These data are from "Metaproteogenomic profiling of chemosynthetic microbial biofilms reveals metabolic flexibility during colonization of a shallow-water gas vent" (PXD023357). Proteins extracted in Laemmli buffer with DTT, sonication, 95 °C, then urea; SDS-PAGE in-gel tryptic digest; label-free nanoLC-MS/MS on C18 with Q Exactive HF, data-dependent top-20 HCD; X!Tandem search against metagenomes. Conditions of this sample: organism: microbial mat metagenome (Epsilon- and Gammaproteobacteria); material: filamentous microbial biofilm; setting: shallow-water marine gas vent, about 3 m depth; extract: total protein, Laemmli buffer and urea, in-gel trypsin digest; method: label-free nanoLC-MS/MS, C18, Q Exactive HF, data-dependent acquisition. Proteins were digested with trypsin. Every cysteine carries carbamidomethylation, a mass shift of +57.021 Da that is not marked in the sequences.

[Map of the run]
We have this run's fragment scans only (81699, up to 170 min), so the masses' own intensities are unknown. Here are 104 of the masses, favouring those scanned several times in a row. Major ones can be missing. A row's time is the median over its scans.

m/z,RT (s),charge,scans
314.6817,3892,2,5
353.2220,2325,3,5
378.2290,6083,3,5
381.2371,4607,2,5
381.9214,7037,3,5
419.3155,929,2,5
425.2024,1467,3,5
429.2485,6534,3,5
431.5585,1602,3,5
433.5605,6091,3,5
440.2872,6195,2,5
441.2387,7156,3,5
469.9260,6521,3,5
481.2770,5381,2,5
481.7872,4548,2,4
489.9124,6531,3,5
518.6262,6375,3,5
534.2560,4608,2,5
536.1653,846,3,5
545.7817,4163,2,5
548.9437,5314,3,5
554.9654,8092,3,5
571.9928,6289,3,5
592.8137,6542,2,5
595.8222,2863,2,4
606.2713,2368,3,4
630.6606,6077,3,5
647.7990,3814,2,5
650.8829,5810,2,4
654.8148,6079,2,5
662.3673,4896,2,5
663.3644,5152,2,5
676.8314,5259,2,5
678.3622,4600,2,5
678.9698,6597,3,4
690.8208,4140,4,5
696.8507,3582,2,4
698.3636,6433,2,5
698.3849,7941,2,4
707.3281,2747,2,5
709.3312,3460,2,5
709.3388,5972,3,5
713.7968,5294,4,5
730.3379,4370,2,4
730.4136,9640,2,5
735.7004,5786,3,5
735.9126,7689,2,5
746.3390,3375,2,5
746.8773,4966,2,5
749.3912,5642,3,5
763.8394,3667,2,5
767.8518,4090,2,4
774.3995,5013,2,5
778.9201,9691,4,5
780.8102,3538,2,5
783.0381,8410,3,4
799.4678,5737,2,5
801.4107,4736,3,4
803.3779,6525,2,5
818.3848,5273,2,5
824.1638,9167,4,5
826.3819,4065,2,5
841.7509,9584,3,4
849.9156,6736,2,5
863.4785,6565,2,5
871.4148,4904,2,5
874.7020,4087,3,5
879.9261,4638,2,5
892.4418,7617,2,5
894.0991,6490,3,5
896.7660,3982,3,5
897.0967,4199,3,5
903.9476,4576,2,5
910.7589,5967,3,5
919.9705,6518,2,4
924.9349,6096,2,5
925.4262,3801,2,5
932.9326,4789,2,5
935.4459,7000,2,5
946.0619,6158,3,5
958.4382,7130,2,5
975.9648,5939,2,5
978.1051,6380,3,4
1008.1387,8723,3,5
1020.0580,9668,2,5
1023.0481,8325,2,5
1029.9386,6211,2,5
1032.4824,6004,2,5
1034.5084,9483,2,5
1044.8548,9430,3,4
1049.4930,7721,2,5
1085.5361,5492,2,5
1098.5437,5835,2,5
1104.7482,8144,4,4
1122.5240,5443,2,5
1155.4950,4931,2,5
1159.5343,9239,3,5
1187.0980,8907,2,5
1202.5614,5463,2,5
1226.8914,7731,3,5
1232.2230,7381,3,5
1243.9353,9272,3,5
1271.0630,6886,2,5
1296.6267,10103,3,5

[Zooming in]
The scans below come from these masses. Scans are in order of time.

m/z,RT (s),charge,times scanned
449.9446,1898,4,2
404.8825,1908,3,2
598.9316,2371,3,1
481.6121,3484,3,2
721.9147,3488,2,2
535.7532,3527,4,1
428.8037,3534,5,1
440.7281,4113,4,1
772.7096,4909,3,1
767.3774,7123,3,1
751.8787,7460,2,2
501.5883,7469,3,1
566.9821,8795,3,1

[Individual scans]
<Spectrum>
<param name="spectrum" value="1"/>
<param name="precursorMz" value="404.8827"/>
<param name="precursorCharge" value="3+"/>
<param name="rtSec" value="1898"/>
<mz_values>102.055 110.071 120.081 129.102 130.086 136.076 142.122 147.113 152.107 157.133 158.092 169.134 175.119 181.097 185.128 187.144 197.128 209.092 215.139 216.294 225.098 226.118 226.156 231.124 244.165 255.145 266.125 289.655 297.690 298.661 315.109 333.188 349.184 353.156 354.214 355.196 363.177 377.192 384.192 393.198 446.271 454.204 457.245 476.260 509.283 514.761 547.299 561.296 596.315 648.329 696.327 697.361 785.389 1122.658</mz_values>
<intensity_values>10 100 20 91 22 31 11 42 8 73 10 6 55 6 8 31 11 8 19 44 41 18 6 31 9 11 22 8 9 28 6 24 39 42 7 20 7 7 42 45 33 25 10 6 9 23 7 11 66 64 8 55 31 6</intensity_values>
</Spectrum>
Annotated peaks: Imm-H 110.071, a(2) 157.133, y(1)-NH3 158.092, y(1) 175.119, b(2) 185.128, y(3) 333.188, b(7) 2+ 384.192, y(7) 2+ 393.198, y(4) 446.271, y(8) 2+ 457.245, y(9) 2+ 514.761, b(5)-H2O 547.299, y(5) 561.296, y(6) 648.329, y(7) 785.389
Match: ALDKHSDLSAR, probability 99%

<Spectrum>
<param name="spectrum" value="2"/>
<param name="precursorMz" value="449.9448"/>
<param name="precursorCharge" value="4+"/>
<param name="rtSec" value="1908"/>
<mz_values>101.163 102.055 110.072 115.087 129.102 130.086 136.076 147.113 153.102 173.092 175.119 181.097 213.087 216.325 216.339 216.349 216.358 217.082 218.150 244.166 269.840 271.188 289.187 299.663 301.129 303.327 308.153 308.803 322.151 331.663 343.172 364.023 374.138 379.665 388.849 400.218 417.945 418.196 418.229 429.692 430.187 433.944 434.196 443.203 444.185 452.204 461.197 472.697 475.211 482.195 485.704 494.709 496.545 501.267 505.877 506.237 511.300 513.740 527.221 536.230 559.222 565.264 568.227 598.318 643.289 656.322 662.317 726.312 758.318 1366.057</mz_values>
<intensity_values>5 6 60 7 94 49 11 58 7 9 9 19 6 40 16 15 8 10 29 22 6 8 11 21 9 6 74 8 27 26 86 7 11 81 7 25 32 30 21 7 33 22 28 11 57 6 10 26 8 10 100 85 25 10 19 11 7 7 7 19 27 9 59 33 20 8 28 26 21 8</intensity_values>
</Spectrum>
Annotated peaks: Imm-E 102.055, Imm-H 110.072, y(1)-H2O 129.102, y(1)-NH3 130.086, Imm-Y 136.076, y(1) 147.113, y(2) 218.150, y(3) 289.187, y(6)-CH4SO 2+ 299.663, int. YH 301.129, b(5) 2+ 322.151, y(6) 2+ 331.663, b(3) 343.172, int. PM(ox)E 374.138, b(6) 2+ 379.665, y(4)-H2O 400.218, y(4) 418.229, prec-CH4SO 4+ 433.944, prec-CH4SO 4+ M+1 434.196, b(7) 2+ 444.185, b(8)-H2O 2+ 485.704, b(8) 2+ 494.709, y(5)-CH4SO 501.267, b(4) 506.237, b(9)-H2O 2+ 559.222, y(5) 565.264, b(9) 2+ 568.227, y(6)-CH4SO 598.318, b(5) 643.289, y(6) 662.317, b(6) 758.318
Match: ARDYHDETM(ox)PM(ox)EAAK, probability 99%

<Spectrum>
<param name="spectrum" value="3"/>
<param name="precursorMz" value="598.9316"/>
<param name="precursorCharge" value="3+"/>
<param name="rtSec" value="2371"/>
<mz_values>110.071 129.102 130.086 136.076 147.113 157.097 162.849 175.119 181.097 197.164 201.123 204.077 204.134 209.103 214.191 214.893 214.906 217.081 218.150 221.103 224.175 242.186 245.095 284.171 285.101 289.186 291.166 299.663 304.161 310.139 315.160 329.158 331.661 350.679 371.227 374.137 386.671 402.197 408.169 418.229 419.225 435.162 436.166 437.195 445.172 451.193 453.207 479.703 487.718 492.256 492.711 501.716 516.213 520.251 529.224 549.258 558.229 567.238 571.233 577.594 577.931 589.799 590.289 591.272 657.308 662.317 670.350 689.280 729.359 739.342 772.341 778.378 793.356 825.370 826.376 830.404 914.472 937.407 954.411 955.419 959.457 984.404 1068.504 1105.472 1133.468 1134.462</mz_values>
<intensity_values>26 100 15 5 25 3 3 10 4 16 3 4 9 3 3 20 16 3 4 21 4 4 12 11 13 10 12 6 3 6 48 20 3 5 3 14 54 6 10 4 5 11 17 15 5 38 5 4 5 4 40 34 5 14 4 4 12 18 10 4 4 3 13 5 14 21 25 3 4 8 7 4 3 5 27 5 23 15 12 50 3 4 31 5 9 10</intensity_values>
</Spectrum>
Against scan 2, the neutral mass is about 1.98 Da lighter. The peaks in common include scan 2's y(1), y(2), y(3), y(4), y(6) and y(6) 2+. Shifted by that mass, divided by the ion's charge: scan 2's b(9) 2+ to 567.238.
Annotated peaks: Imm-H 110.071, y(1)-H2O 129.102, y(1)-NH3 130.086, Imm-Y 136.076, y(1) 147.113, y(2)-NH3 201.123, y(2) 218.150, y(3) 289.186, y(6)-CH4SO 2+ 299.663, b(5) 2+ 329.158, y(6) 2+ 331.661, int. PM(ox)E 374.137, b(6) 2+ 386.671, y(4) 418.229, int. PM(ox)EA 445.172, b(7) 2+ 451.193, a(4) 492.256, b(8)-H2O 2+ 492.711, b(8) 2+ 501.716, int. PM(ox)EAA 516.213, b(4) 520.251, b(9)-H2O 2+ 558.229, b(9) 2+ 567.238, prec-CH4SO 3+ 577.594, prec-CH4SO 3+ M+1 577.931, b(5) 657.308, y(6) 662.317, b(11) 2+ 689.280, y(7)-CH4SO 729.359, b(6) 772.341, y(7) 793.356, y(8)-CH4SO 830.404, a(9) 1105.472, b(9) 1133.468, b(9) M+1 1134.462
Match: ARD(me)YHDETMPM(ox)EAAK, probability 60%; else AR(me)DYHDETMPM(ox)EAAK, probability 30%
The peaks do not settle the modification site.

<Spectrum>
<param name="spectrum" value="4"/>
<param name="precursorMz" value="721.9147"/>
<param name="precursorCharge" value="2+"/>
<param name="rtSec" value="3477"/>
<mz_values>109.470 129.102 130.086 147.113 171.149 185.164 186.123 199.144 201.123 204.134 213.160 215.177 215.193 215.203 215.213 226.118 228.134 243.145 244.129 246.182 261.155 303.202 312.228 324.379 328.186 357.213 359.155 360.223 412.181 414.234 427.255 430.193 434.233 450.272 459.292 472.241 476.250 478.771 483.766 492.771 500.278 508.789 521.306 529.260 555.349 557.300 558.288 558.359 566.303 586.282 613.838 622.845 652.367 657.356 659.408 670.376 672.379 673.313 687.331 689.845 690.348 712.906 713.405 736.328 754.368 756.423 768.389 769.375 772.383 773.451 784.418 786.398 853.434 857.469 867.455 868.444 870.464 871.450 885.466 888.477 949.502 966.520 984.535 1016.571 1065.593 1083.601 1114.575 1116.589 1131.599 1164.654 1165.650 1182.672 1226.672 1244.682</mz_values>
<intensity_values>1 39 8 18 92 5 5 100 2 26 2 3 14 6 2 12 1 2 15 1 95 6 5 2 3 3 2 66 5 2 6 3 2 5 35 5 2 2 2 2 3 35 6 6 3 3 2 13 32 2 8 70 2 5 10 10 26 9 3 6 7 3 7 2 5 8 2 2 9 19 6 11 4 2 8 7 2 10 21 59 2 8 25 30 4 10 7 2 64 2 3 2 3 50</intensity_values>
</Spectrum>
Annotated peaks: y(1)-H2O 129.102, y(1)-NH3 130.086, y(1) 147.113, a(2) 171.149, int. VI-CO 185.164, y(2)-H2O 186.123, b(2) 199.144, int. TV 201.123, y(2) 204.134, int. VI 213.160, y(3)-H2O 243.145, y(3)-NH3 244.129, y(3) 261.155, b(3) 312.228, int. VID 328.186, int. IDK 357.213, int. DKD 359.155, y(4) 360.223, int. NTVV 414.234, b(4) 427.255, int. DNTV 430.193, b(8)-H2O 2+ 434.233, y(5) 459.292, int. IDKD 472.241, b(9)-H2O 2+ 483.766, b(9) 2+ 492.771, y(10)-NH3 2+ 500.278, y(10) 2+ 508.789, b(5) 555.349, y(11)-H2O 2+ 557.300, y(6) 558.359, y(11) 2+ 566.303, y(12)-H2O 2+ 613.838, y(12) 2+ 622.845, b(6)-H2O 652.367, y(7) 659.408, b(6) 670.376, y(13) 2+ 672.379, prec-H2O 2+ 712.906, prec-NH3 2+ 713.405, y(8)-NH3 756.423, y(8) 773.451, b(7) 784.418, a(8) 857.469, b(8)-H2O 867.455, b(8)-NH3 868.444, y(9)-H2O 870.464, y(9)-NH3 871.450, b(8) 885.466, y(9) 888.477, b(9)-H2O 966.520, b(9) 984.535, y(10) 1016.571, b(10)-H2O 1065.593, b(10) 1083.601, y(11)-NH3 1114.575, y(11) 1131.599, b(11)-H2O 1164.654, b(11)-NH3 1165.650, b(11) 1182.672, y(12)-H2O 1226.672, y(12) 1244.682
Match: VVIDKDNTVVVGGK, probability 99%

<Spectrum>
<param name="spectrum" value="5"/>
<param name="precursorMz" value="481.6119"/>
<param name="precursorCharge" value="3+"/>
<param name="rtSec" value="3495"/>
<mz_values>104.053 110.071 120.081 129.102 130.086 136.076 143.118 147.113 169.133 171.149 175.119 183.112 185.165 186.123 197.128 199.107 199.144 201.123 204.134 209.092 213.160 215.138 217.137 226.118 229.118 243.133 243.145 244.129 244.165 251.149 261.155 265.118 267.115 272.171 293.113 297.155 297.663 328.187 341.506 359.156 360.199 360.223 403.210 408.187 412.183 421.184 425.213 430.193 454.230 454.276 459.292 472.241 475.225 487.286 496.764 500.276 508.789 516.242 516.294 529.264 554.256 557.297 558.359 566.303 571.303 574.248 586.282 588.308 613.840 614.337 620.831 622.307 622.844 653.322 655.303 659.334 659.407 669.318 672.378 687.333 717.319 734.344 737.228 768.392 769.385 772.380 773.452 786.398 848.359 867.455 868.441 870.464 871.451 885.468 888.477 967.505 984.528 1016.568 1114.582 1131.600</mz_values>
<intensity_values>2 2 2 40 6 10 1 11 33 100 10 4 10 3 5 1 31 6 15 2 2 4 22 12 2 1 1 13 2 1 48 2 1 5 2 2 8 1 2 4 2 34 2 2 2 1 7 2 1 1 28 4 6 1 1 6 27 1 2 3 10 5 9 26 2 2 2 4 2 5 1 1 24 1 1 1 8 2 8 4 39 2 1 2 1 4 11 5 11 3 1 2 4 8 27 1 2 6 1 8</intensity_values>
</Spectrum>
The same neutral mass as scan 4, at another charge and at about the same time. The peaks in common include that scan's y(8), y(9), y(10), y(10) 2+, y(11), y(11) 2+, y(12) 2+ and y(13) 2+.
Annotated peaks: y(1)-H2O 129.102, y(1)-NH3 130.086, y(1) 147.113, a(2) 171.149, int. TV-H2O 183.112, int. VI-CO 185.165, y(2)-H2O 186.123, b(2) 199.144, int. TV 201.123, y(2) 204.134, int. VI 213.160, int. ID 229.118, y(3)-H2O 243.145, y(3)-NH3 244.129, y(3) 261.155, int. VID 328.187, int. DKD 359.156, y(4) 360.223, int. DNTV 430.193, y(5) 459.292, int. IDKD 472.241, y(10)-NH3 2+ 500.276, y(10) 2+ 508.789, y(11)-H2O 2+ 557.297, y(6) 558.359, y(11) 2+ 566.303, y(12)-H2O 2+ 613.840, y(12)-NH3 2+ 614.337, y(12) 2+ 622.844, y(7) 659.407, y(13) 2+ 672.378, y(8) 773.452, b(8)-H2O 867.455, b(8)-NH3 868.441, y(9)-H2O 870.464, y(9)-NH3 871.451, b(8) 885.468, y(9) 888.477, b(9)-NH3 967.505, b(9) 984.528, y(10) 1016.568, y(11) 1131.600
Match: VVIDKDNTVVVGGK, probability 99%

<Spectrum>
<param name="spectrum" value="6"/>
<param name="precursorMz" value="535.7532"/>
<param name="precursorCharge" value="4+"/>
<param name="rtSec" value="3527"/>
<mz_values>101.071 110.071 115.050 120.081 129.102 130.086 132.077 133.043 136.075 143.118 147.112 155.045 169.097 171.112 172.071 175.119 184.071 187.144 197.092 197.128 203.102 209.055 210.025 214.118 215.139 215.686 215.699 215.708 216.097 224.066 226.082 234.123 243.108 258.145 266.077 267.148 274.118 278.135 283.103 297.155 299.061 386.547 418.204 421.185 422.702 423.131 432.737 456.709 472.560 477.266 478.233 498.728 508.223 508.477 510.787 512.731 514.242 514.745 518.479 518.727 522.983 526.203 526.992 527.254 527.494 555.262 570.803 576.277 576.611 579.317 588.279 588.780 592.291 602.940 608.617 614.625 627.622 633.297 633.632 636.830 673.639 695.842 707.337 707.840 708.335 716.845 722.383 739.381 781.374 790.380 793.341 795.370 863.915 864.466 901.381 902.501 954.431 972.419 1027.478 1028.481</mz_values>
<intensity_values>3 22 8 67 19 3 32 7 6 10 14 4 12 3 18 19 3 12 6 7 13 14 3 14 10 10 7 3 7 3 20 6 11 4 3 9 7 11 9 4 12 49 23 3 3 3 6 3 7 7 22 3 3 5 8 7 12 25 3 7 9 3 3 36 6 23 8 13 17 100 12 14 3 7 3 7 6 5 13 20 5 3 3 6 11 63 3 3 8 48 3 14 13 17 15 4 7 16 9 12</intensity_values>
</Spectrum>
Annotated peaks: Imm-Q 101.071, Imm-H 110.071, Imm-F 120.081, Imm-C(cam) 133.043, int. GN 172.071, y(1) 175.119, int. PV 197.128, b(2)-NH3 226.082, b(2) 243.108, y(4) 2+ 278.135, b(3)-NH3 283.103, y(9) 3+ 386.547, y(3) 418.204, int. FCD 423.131, y(7) 2+ 432.737, y(11) 3+ 478.233, y(8) 2+ 510.787, y(12) 3+ 527.254, y(4) 555.262, y(9)-NH3 2+ 570.803, y(13) 3+ 576.277, y(13) 3+ M+1 576.611, y(9) 2+ 579.317, y(15) 3+ 633.297, y(10) 2+ 636.830, y(11)-H2O 2+ 707.840, y(11)-NH3 2+ 708.335, y(11) 2+ 716.845, y(12)-H2O 2+ 781.374, y(12) 2+ 790.380, y(13) 2+ 863.915, y(7) 864.466
Match: NQGNFFCDHRPVIHNER, probability 99%

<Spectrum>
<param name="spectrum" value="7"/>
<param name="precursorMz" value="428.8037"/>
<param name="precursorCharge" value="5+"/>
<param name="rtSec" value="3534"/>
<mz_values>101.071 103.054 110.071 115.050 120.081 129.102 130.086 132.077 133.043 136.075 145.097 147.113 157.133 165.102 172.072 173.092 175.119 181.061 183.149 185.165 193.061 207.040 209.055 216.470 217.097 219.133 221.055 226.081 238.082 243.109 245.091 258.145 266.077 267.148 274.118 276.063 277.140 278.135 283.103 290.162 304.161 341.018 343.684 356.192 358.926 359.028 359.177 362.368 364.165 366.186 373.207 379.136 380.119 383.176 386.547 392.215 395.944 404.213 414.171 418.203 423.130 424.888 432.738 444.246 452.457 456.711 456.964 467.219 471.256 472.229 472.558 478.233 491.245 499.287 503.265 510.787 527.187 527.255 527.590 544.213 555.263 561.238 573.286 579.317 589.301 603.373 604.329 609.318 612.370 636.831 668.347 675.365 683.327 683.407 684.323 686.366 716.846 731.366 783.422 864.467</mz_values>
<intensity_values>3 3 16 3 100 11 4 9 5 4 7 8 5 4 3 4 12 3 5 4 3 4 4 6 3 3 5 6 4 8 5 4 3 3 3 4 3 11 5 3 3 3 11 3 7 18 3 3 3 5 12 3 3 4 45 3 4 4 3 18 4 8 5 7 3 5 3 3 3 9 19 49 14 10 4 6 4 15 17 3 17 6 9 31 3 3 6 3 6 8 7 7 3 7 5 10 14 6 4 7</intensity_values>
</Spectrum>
Same neutral mass as scan 6, at another charge and at about the same time. Shared peaks include scan 6's y(7) 2+, y(8) 2+, y(9) 2+, y(9) 3+, y(10) 2+, y(11) 2+, y(11) 3+ and y(12) 3+.
Annotated peaks: Imm-Q 101.071, Imm-H 110.071, Imm-F 120.081, Imm-C(cam) 133.043, int. GN 172.072, y(1) 175.119, b(2)-NH3 226.081, b(2) 243.109, int. CD 276.063, y(4) 2+ 278.135, b(3)-NH3 283.103, y(2) 304.161, y(9) 3+ 386.547, b(4) 414.171, y(3) 418.203, int. FCD 423.130, y(10) 3+ 424.888, y(7) 2+ 432.738, y(11) 3+ 478.233, y(8) 2+ 510.787, y(12) 3+ 527.255, y(12) 3+ M+1 527.590, b(5)-NH3 544.213, y(4) 555.263, b(5) 561.238, y(9) 2+ 579.317, y(10) 2+ 636.831, y(5) 668.347, y(11) 2+ 716.846, y(7) 864.467
Match: NQGNFFCDHRPVIHNER, probability 99%

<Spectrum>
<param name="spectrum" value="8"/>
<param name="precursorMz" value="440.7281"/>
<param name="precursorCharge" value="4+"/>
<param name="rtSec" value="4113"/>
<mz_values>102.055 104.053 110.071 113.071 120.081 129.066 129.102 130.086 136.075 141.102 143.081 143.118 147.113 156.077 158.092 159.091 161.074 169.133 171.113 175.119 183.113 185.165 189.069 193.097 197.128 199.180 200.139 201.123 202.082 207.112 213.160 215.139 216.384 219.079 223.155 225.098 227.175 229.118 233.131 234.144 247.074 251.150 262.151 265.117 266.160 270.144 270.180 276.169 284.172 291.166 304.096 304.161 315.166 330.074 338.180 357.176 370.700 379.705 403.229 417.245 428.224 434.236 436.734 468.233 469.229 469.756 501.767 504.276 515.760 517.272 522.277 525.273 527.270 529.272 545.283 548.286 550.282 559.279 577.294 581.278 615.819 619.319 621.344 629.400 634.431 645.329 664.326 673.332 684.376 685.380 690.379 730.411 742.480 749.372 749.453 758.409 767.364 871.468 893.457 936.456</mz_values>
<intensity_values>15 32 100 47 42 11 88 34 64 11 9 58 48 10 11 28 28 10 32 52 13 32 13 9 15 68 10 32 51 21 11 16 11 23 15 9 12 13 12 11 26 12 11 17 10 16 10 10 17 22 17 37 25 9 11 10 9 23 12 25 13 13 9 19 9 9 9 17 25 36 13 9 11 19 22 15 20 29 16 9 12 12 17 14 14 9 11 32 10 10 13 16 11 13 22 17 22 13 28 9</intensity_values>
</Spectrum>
Annotated peaks: Imm-M 104.053, Imm-H 110.071, y(1)-H2O 129.102, y(1)-NH3 130.086, y(1) 147.113, a(2) 199.180, b(2) 227.175, y(2) 234.144, y(3) 291.166, int. GMD 304.096, int. LSH 338.180, y(4) 428.224, y(10) 2+ 515.760, y(5) 529.272, y(11) 2+ 559.279, y(12) 2+ 615.819, y(13)-H2O 2+ 664.326, y(13) 2+ 673.332, y(15) 2+ 767.364, y(9) 893.457
Match: ILGMDLSHGGHLTHGSK, probability 65%; else LLGMDLSHGGHLTHGSK, probability 30%
The I/L forms fit the peaks equally well.

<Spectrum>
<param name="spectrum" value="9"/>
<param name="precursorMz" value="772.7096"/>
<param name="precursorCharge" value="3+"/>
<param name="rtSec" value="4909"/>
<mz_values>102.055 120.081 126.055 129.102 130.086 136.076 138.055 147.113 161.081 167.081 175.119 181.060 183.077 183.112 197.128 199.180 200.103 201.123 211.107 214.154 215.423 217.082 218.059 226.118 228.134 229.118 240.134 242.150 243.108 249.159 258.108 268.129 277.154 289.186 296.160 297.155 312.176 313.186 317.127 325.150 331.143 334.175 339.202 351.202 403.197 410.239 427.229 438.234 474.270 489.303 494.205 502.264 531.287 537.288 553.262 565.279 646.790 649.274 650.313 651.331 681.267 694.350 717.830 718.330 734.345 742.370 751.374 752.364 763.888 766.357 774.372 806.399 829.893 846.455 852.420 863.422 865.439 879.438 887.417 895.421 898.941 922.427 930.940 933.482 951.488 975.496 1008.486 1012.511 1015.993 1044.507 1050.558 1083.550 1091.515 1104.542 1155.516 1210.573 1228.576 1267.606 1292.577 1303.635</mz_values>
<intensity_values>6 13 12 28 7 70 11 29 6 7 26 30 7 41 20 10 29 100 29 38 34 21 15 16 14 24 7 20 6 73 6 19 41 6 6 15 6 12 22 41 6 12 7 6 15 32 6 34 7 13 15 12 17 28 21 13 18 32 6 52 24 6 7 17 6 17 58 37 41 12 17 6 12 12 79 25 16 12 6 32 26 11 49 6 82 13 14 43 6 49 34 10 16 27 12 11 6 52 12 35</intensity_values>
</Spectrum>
Annotated peaks: a(1) 102.055, y(1) 175.119, a(2) 201.123, b(2)-H2O 211.107, int. GGL 228.134, b(2) 229.118, int. GLA 242.150, b(3)-H2O 268.129, y(2) 312.176, int. QLA 313.186, b(4)-H2O 325.150, int. LANQ 427.229, b(5)-H2O 438.234, y(4) 537.288, y(10) 2+ 646.790, y(5) 651.331, y(12) 2+ 717.830, y(13)-CH4SO 2+ 742.370, b(8)-H2O 751.374, b(8)-NH3 752.364, y(13) 2+ 774.372, y(14)-NH3 2+ 829.893, y(15)-CH4SO 2+ 863.422, b(9)-NH3 865.439, y(15) 2+ 895.421, y(16)-CH4SO 2+ 898.941, y(16)-NH3 2+ 922.427, y(16) 2+ 930.940, y(8) 1008.486, y(19)-CH4SO 2+ 1012.511, y(18) 2+ 1015.993, y(19) 2+ 1044.507, y(9)-CH4SO 1091.515, y(9) 1155.516, y(10)-CH4SO 1228.576, y(10) 1292.577
Match: EVGGLANQLAAHM(ox)DIENPQHR, probability 99%

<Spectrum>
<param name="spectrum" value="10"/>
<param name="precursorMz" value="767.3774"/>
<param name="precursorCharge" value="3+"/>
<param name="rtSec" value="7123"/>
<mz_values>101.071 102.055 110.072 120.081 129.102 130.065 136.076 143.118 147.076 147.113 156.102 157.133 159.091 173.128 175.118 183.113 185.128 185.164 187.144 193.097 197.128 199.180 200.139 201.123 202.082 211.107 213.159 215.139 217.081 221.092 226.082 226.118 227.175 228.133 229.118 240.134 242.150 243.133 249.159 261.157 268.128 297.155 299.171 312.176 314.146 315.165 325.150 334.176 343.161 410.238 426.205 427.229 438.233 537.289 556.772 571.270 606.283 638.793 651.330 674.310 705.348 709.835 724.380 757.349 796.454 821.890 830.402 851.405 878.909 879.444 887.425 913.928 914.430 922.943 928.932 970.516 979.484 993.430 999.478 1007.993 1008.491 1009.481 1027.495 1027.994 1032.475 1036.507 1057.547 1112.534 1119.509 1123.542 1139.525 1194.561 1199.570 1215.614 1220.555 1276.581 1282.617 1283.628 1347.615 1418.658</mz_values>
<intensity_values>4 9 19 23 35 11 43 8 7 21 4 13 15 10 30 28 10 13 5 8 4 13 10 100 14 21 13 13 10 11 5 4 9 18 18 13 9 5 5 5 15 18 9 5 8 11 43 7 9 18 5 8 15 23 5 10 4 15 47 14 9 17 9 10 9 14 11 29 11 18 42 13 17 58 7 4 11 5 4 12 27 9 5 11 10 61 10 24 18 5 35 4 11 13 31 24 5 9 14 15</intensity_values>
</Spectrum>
Against scan 9, the neutral mass is about 16.00 Da lighter. Shared peaks include scan 9's b(2), y(1), y(2), y(4), y(5) and y(8). Moved by the same mass, divided by the ion's charge: that scan's y(9) to 1139.525, y(10) to 1276.581, y(10) 2+ to 638.793, y(12) 2+ to 709.835, y(15) 2+ to 887.425.
Annotated peaks: Imm-Q 101.071, a(1) 102.055, Imm-H 110.072, int. LA-CO 157.133, y(1) 175.118, int. LA 185.128, a(2) 201.123, b(2)-H2O 211.107, int. IE-CO 215.139, int. PQ 226.118, int. GGL 228.133, b(2) 229.118, int. QL 242.150, int. IE 243.133, b(3)-H2O 268.128, int. LAN 299.171, y(2) 312.176, int. ANQ 314.146, a(4) 315.165, b(4)-H2O 325.150, b(4) 343.161, int. LANQ 427.229, b(5)-H2O 438.233, y(4) 537.289, y(10) 2+ 638.793, y(5) 651.330, y(11) 2+ 674.310, y(12) 2+ 709.835, y(14)-NH3 2+ 821.890, y(14) 2+ 830.402, y(15)-NH3 2+ 878.909, y(15) 2+ 887.425, y(16)-NH3 2+ 914.430, y(16) 2+ 922.943, y(17) 2+ 979.484, y(18)-NH3 2+ 999.478, y(18) 2+ 1007.993, y(8) 1008.491, y(19)-H2O 2+ 1027.495, y(19)-NH3 2+ 1027.994, y(19) 2+ 1036.507, y(9) 1139.525, y(10) 1276.581, y(11) 1347.615, y(12) 1418.658
Match: EVGGLANQLAAHMDIENPQHR, probability 99%

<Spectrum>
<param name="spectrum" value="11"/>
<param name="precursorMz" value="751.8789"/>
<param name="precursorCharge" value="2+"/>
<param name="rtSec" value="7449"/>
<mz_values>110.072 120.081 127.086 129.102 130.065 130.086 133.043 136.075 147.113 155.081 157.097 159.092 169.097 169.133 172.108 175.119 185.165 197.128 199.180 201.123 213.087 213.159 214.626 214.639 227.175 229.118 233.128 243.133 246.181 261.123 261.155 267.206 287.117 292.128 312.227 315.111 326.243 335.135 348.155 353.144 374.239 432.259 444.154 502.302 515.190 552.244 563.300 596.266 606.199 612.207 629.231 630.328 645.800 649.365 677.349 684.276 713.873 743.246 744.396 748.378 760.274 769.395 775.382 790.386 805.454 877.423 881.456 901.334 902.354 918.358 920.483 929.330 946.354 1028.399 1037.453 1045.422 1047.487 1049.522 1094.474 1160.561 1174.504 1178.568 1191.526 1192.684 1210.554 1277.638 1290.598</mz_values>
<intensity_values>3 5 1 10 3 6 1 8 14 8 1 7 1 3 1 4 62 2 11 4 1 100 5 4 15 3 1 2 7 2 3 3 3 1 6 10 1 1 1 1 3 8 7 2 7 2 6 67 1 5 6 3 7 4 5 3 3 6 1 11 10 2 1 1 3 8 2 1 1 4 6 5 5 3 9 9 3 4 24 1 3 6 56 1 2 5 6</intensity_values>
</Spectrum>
Annotated peaks: int. PG-CO 127.086, y(1)-H2O 129.102, y(1)-NH3 130.086, Imm-C(cam) 133.043, y(1) 147.113, int. PG 155.081, Imm-W 159.092, int. VP-CO 169.133, a(2) 185.165, int. VP 197.128, b(2) 213.159, y(2) 246.181, b(3) 312.227, int. PGC 315.111, y(3) 432.259, int. PGCE 444.154, int. PGCEA 515.190, y(4) 563.300, y(10) 2+ 596.266, int. PGCEAN 629.231, y(11) 2+ 645.800, y(5) 677.349, y(6) 748.378, y(7) 877.423, y(8) 1037.453, y(9) 1094.474, y(10)-NH3 1174.504, y(10) 1191.526, y(11) 1290.598
Match: LVVPGCEANMWVK, probability 99%

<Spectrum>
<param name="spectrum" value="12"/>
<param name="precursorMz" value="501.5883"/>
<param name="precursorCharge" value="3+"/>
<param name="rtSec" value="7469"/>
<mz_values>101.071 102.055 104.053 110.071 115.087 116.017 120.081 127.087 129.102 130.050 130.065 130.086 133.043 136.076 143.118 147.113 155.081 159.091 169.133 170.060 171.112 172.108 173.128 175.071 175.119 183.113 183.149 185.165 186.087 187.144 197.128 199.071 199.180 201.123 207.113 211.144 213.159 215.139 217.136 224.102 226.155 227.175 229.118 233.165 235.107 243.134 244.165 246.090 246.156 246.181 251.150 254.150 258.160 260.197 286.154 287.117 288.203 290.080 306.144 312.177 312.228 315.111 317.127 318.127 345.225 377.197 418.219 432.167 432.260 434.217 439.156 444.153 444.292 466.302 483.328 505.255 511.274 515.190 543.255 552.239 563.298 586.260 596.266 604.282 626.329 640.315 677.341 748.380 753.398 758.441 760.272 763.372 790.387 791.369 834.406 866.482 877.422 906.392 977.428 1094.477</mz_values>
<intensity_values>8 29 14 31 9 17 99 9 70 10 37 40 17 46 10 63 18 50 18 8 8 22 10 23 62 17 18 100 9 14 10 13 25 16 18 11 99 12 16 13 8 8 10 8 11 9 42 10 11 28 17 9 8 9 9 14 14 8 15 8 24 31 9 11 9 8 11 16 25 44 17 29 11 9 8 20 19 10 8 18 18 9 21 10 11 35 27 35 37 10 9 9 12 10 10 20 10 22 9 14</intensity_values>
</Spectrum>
The same neutral mass as scan 11, in a different charge state and at about the same time. Recurring here: that scan's y(2), y(3), y(4), y(5), y(6), y(7), y(9) and y(10) 2+.
Annotated peaks: Imm-E 102.055, Imm-M 104.053, y(1)-H2O 129.102, y(1)-NH3 130.086, Imm-C(cam) 133.043, y(1) 147.113, Imm-W 159.091, a(2) 185.165, b(2) 213.159, y(2) 246.181, int. VPG 254.150, b(3) 312.228, int. PGC 315.111, int. ANM 317.127, int. NMW 432.167, y(3) 432.260, int. PGCE 444.153, b(5) 466.302, int. PGCEA 515.190, y(4) 563.298, y(10) 2+ 596.266, b(6) 626.329, y(5) 677.341, y(6) 748.380, y(7) 877.422, y(9) 1094.477
Match: LVVPGCEANMWVK, probability 99%

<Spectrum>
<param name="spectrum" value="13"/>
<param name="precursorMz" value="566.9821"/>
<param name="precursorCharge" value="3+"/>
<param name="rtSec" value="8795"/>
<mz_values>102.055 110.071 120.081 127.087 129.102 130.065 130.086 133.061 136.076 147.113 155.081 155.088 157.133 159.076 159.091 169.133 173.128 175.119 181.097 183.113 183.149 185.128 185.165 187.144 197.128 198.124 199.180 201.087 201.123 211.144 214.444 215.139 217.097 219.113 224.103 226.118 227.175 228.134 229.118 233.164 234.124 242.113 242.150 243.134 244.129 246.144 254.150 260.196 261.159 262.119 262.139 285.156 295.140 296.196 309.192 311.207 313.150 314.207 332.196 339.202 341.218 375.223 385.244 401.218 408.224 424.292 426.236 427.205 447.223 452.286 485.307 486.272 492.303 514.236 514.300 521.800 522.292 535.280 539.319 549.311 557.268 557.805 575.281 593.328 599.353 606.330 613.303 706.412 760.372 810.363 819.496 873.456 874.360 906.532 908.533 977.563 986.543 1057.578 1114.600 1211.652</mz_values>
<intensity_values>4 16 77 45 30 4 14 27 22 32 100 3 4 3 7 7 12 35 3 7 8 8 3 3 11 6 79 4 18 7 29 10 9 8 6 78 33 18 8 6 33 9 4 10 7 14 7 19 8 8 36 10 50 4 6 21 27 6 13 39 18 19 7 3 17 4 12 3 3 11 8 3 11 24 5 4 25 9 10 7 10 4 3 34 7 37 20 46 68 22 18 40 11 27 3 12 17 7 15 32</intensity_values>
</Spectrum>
Annotated peaks: Imm-H 110.071, Imm-F 120.081, y(1) 175.119, a(2) 199.180, int. PGA 226.118, b(2) 227.175, int. GAL 242.150, int. PGAL 339.202, b(3) 341.218, y(3) 427.205, int. PGALI 452.286, y(4) 514.236, y(10) 2+ 557.805, int. PGALIF 599.353, y(11) 2+ 606.330, y(5) 613.303, y(6) 760.372, y(7) 873.456, y(8) 986.543, y(9) 1057.578, y(10) 1114.600, y(11) 1211.652
Match: LLNFPGALIFVSHDR, probability 99%

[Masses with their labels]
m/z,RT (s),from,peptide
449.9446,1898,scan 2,ARDYHDETM(ox)PM(ox)EAAK
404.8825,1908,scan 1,ALDKHSDLSAR
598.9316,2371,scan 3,ARD(me)YHDETMPM(ox)EAAK (site uncertain)
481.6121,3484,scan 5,VVIDKDNTVVVGGK
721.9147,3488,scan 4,VVIDKDNTVVVGGK
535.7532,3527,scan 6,NQGNFFCDHRPVIHNER
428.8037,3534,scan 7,NQGNFFCDHRPVIHNER
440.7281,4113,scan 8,ILGMDLSHGGHLTHGSK (I or L uncertain)
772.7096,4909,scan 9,EVGGLANQLAAHM(ox)DIENPQHR
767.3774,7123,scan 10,EVGGLANQLAAHMDIENPQHR
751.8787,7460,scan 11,LVVPGCEANMWVK
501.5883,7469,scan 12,LVVPGCEANMWVK
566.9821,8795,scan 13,LLNFPGALIFVSHDR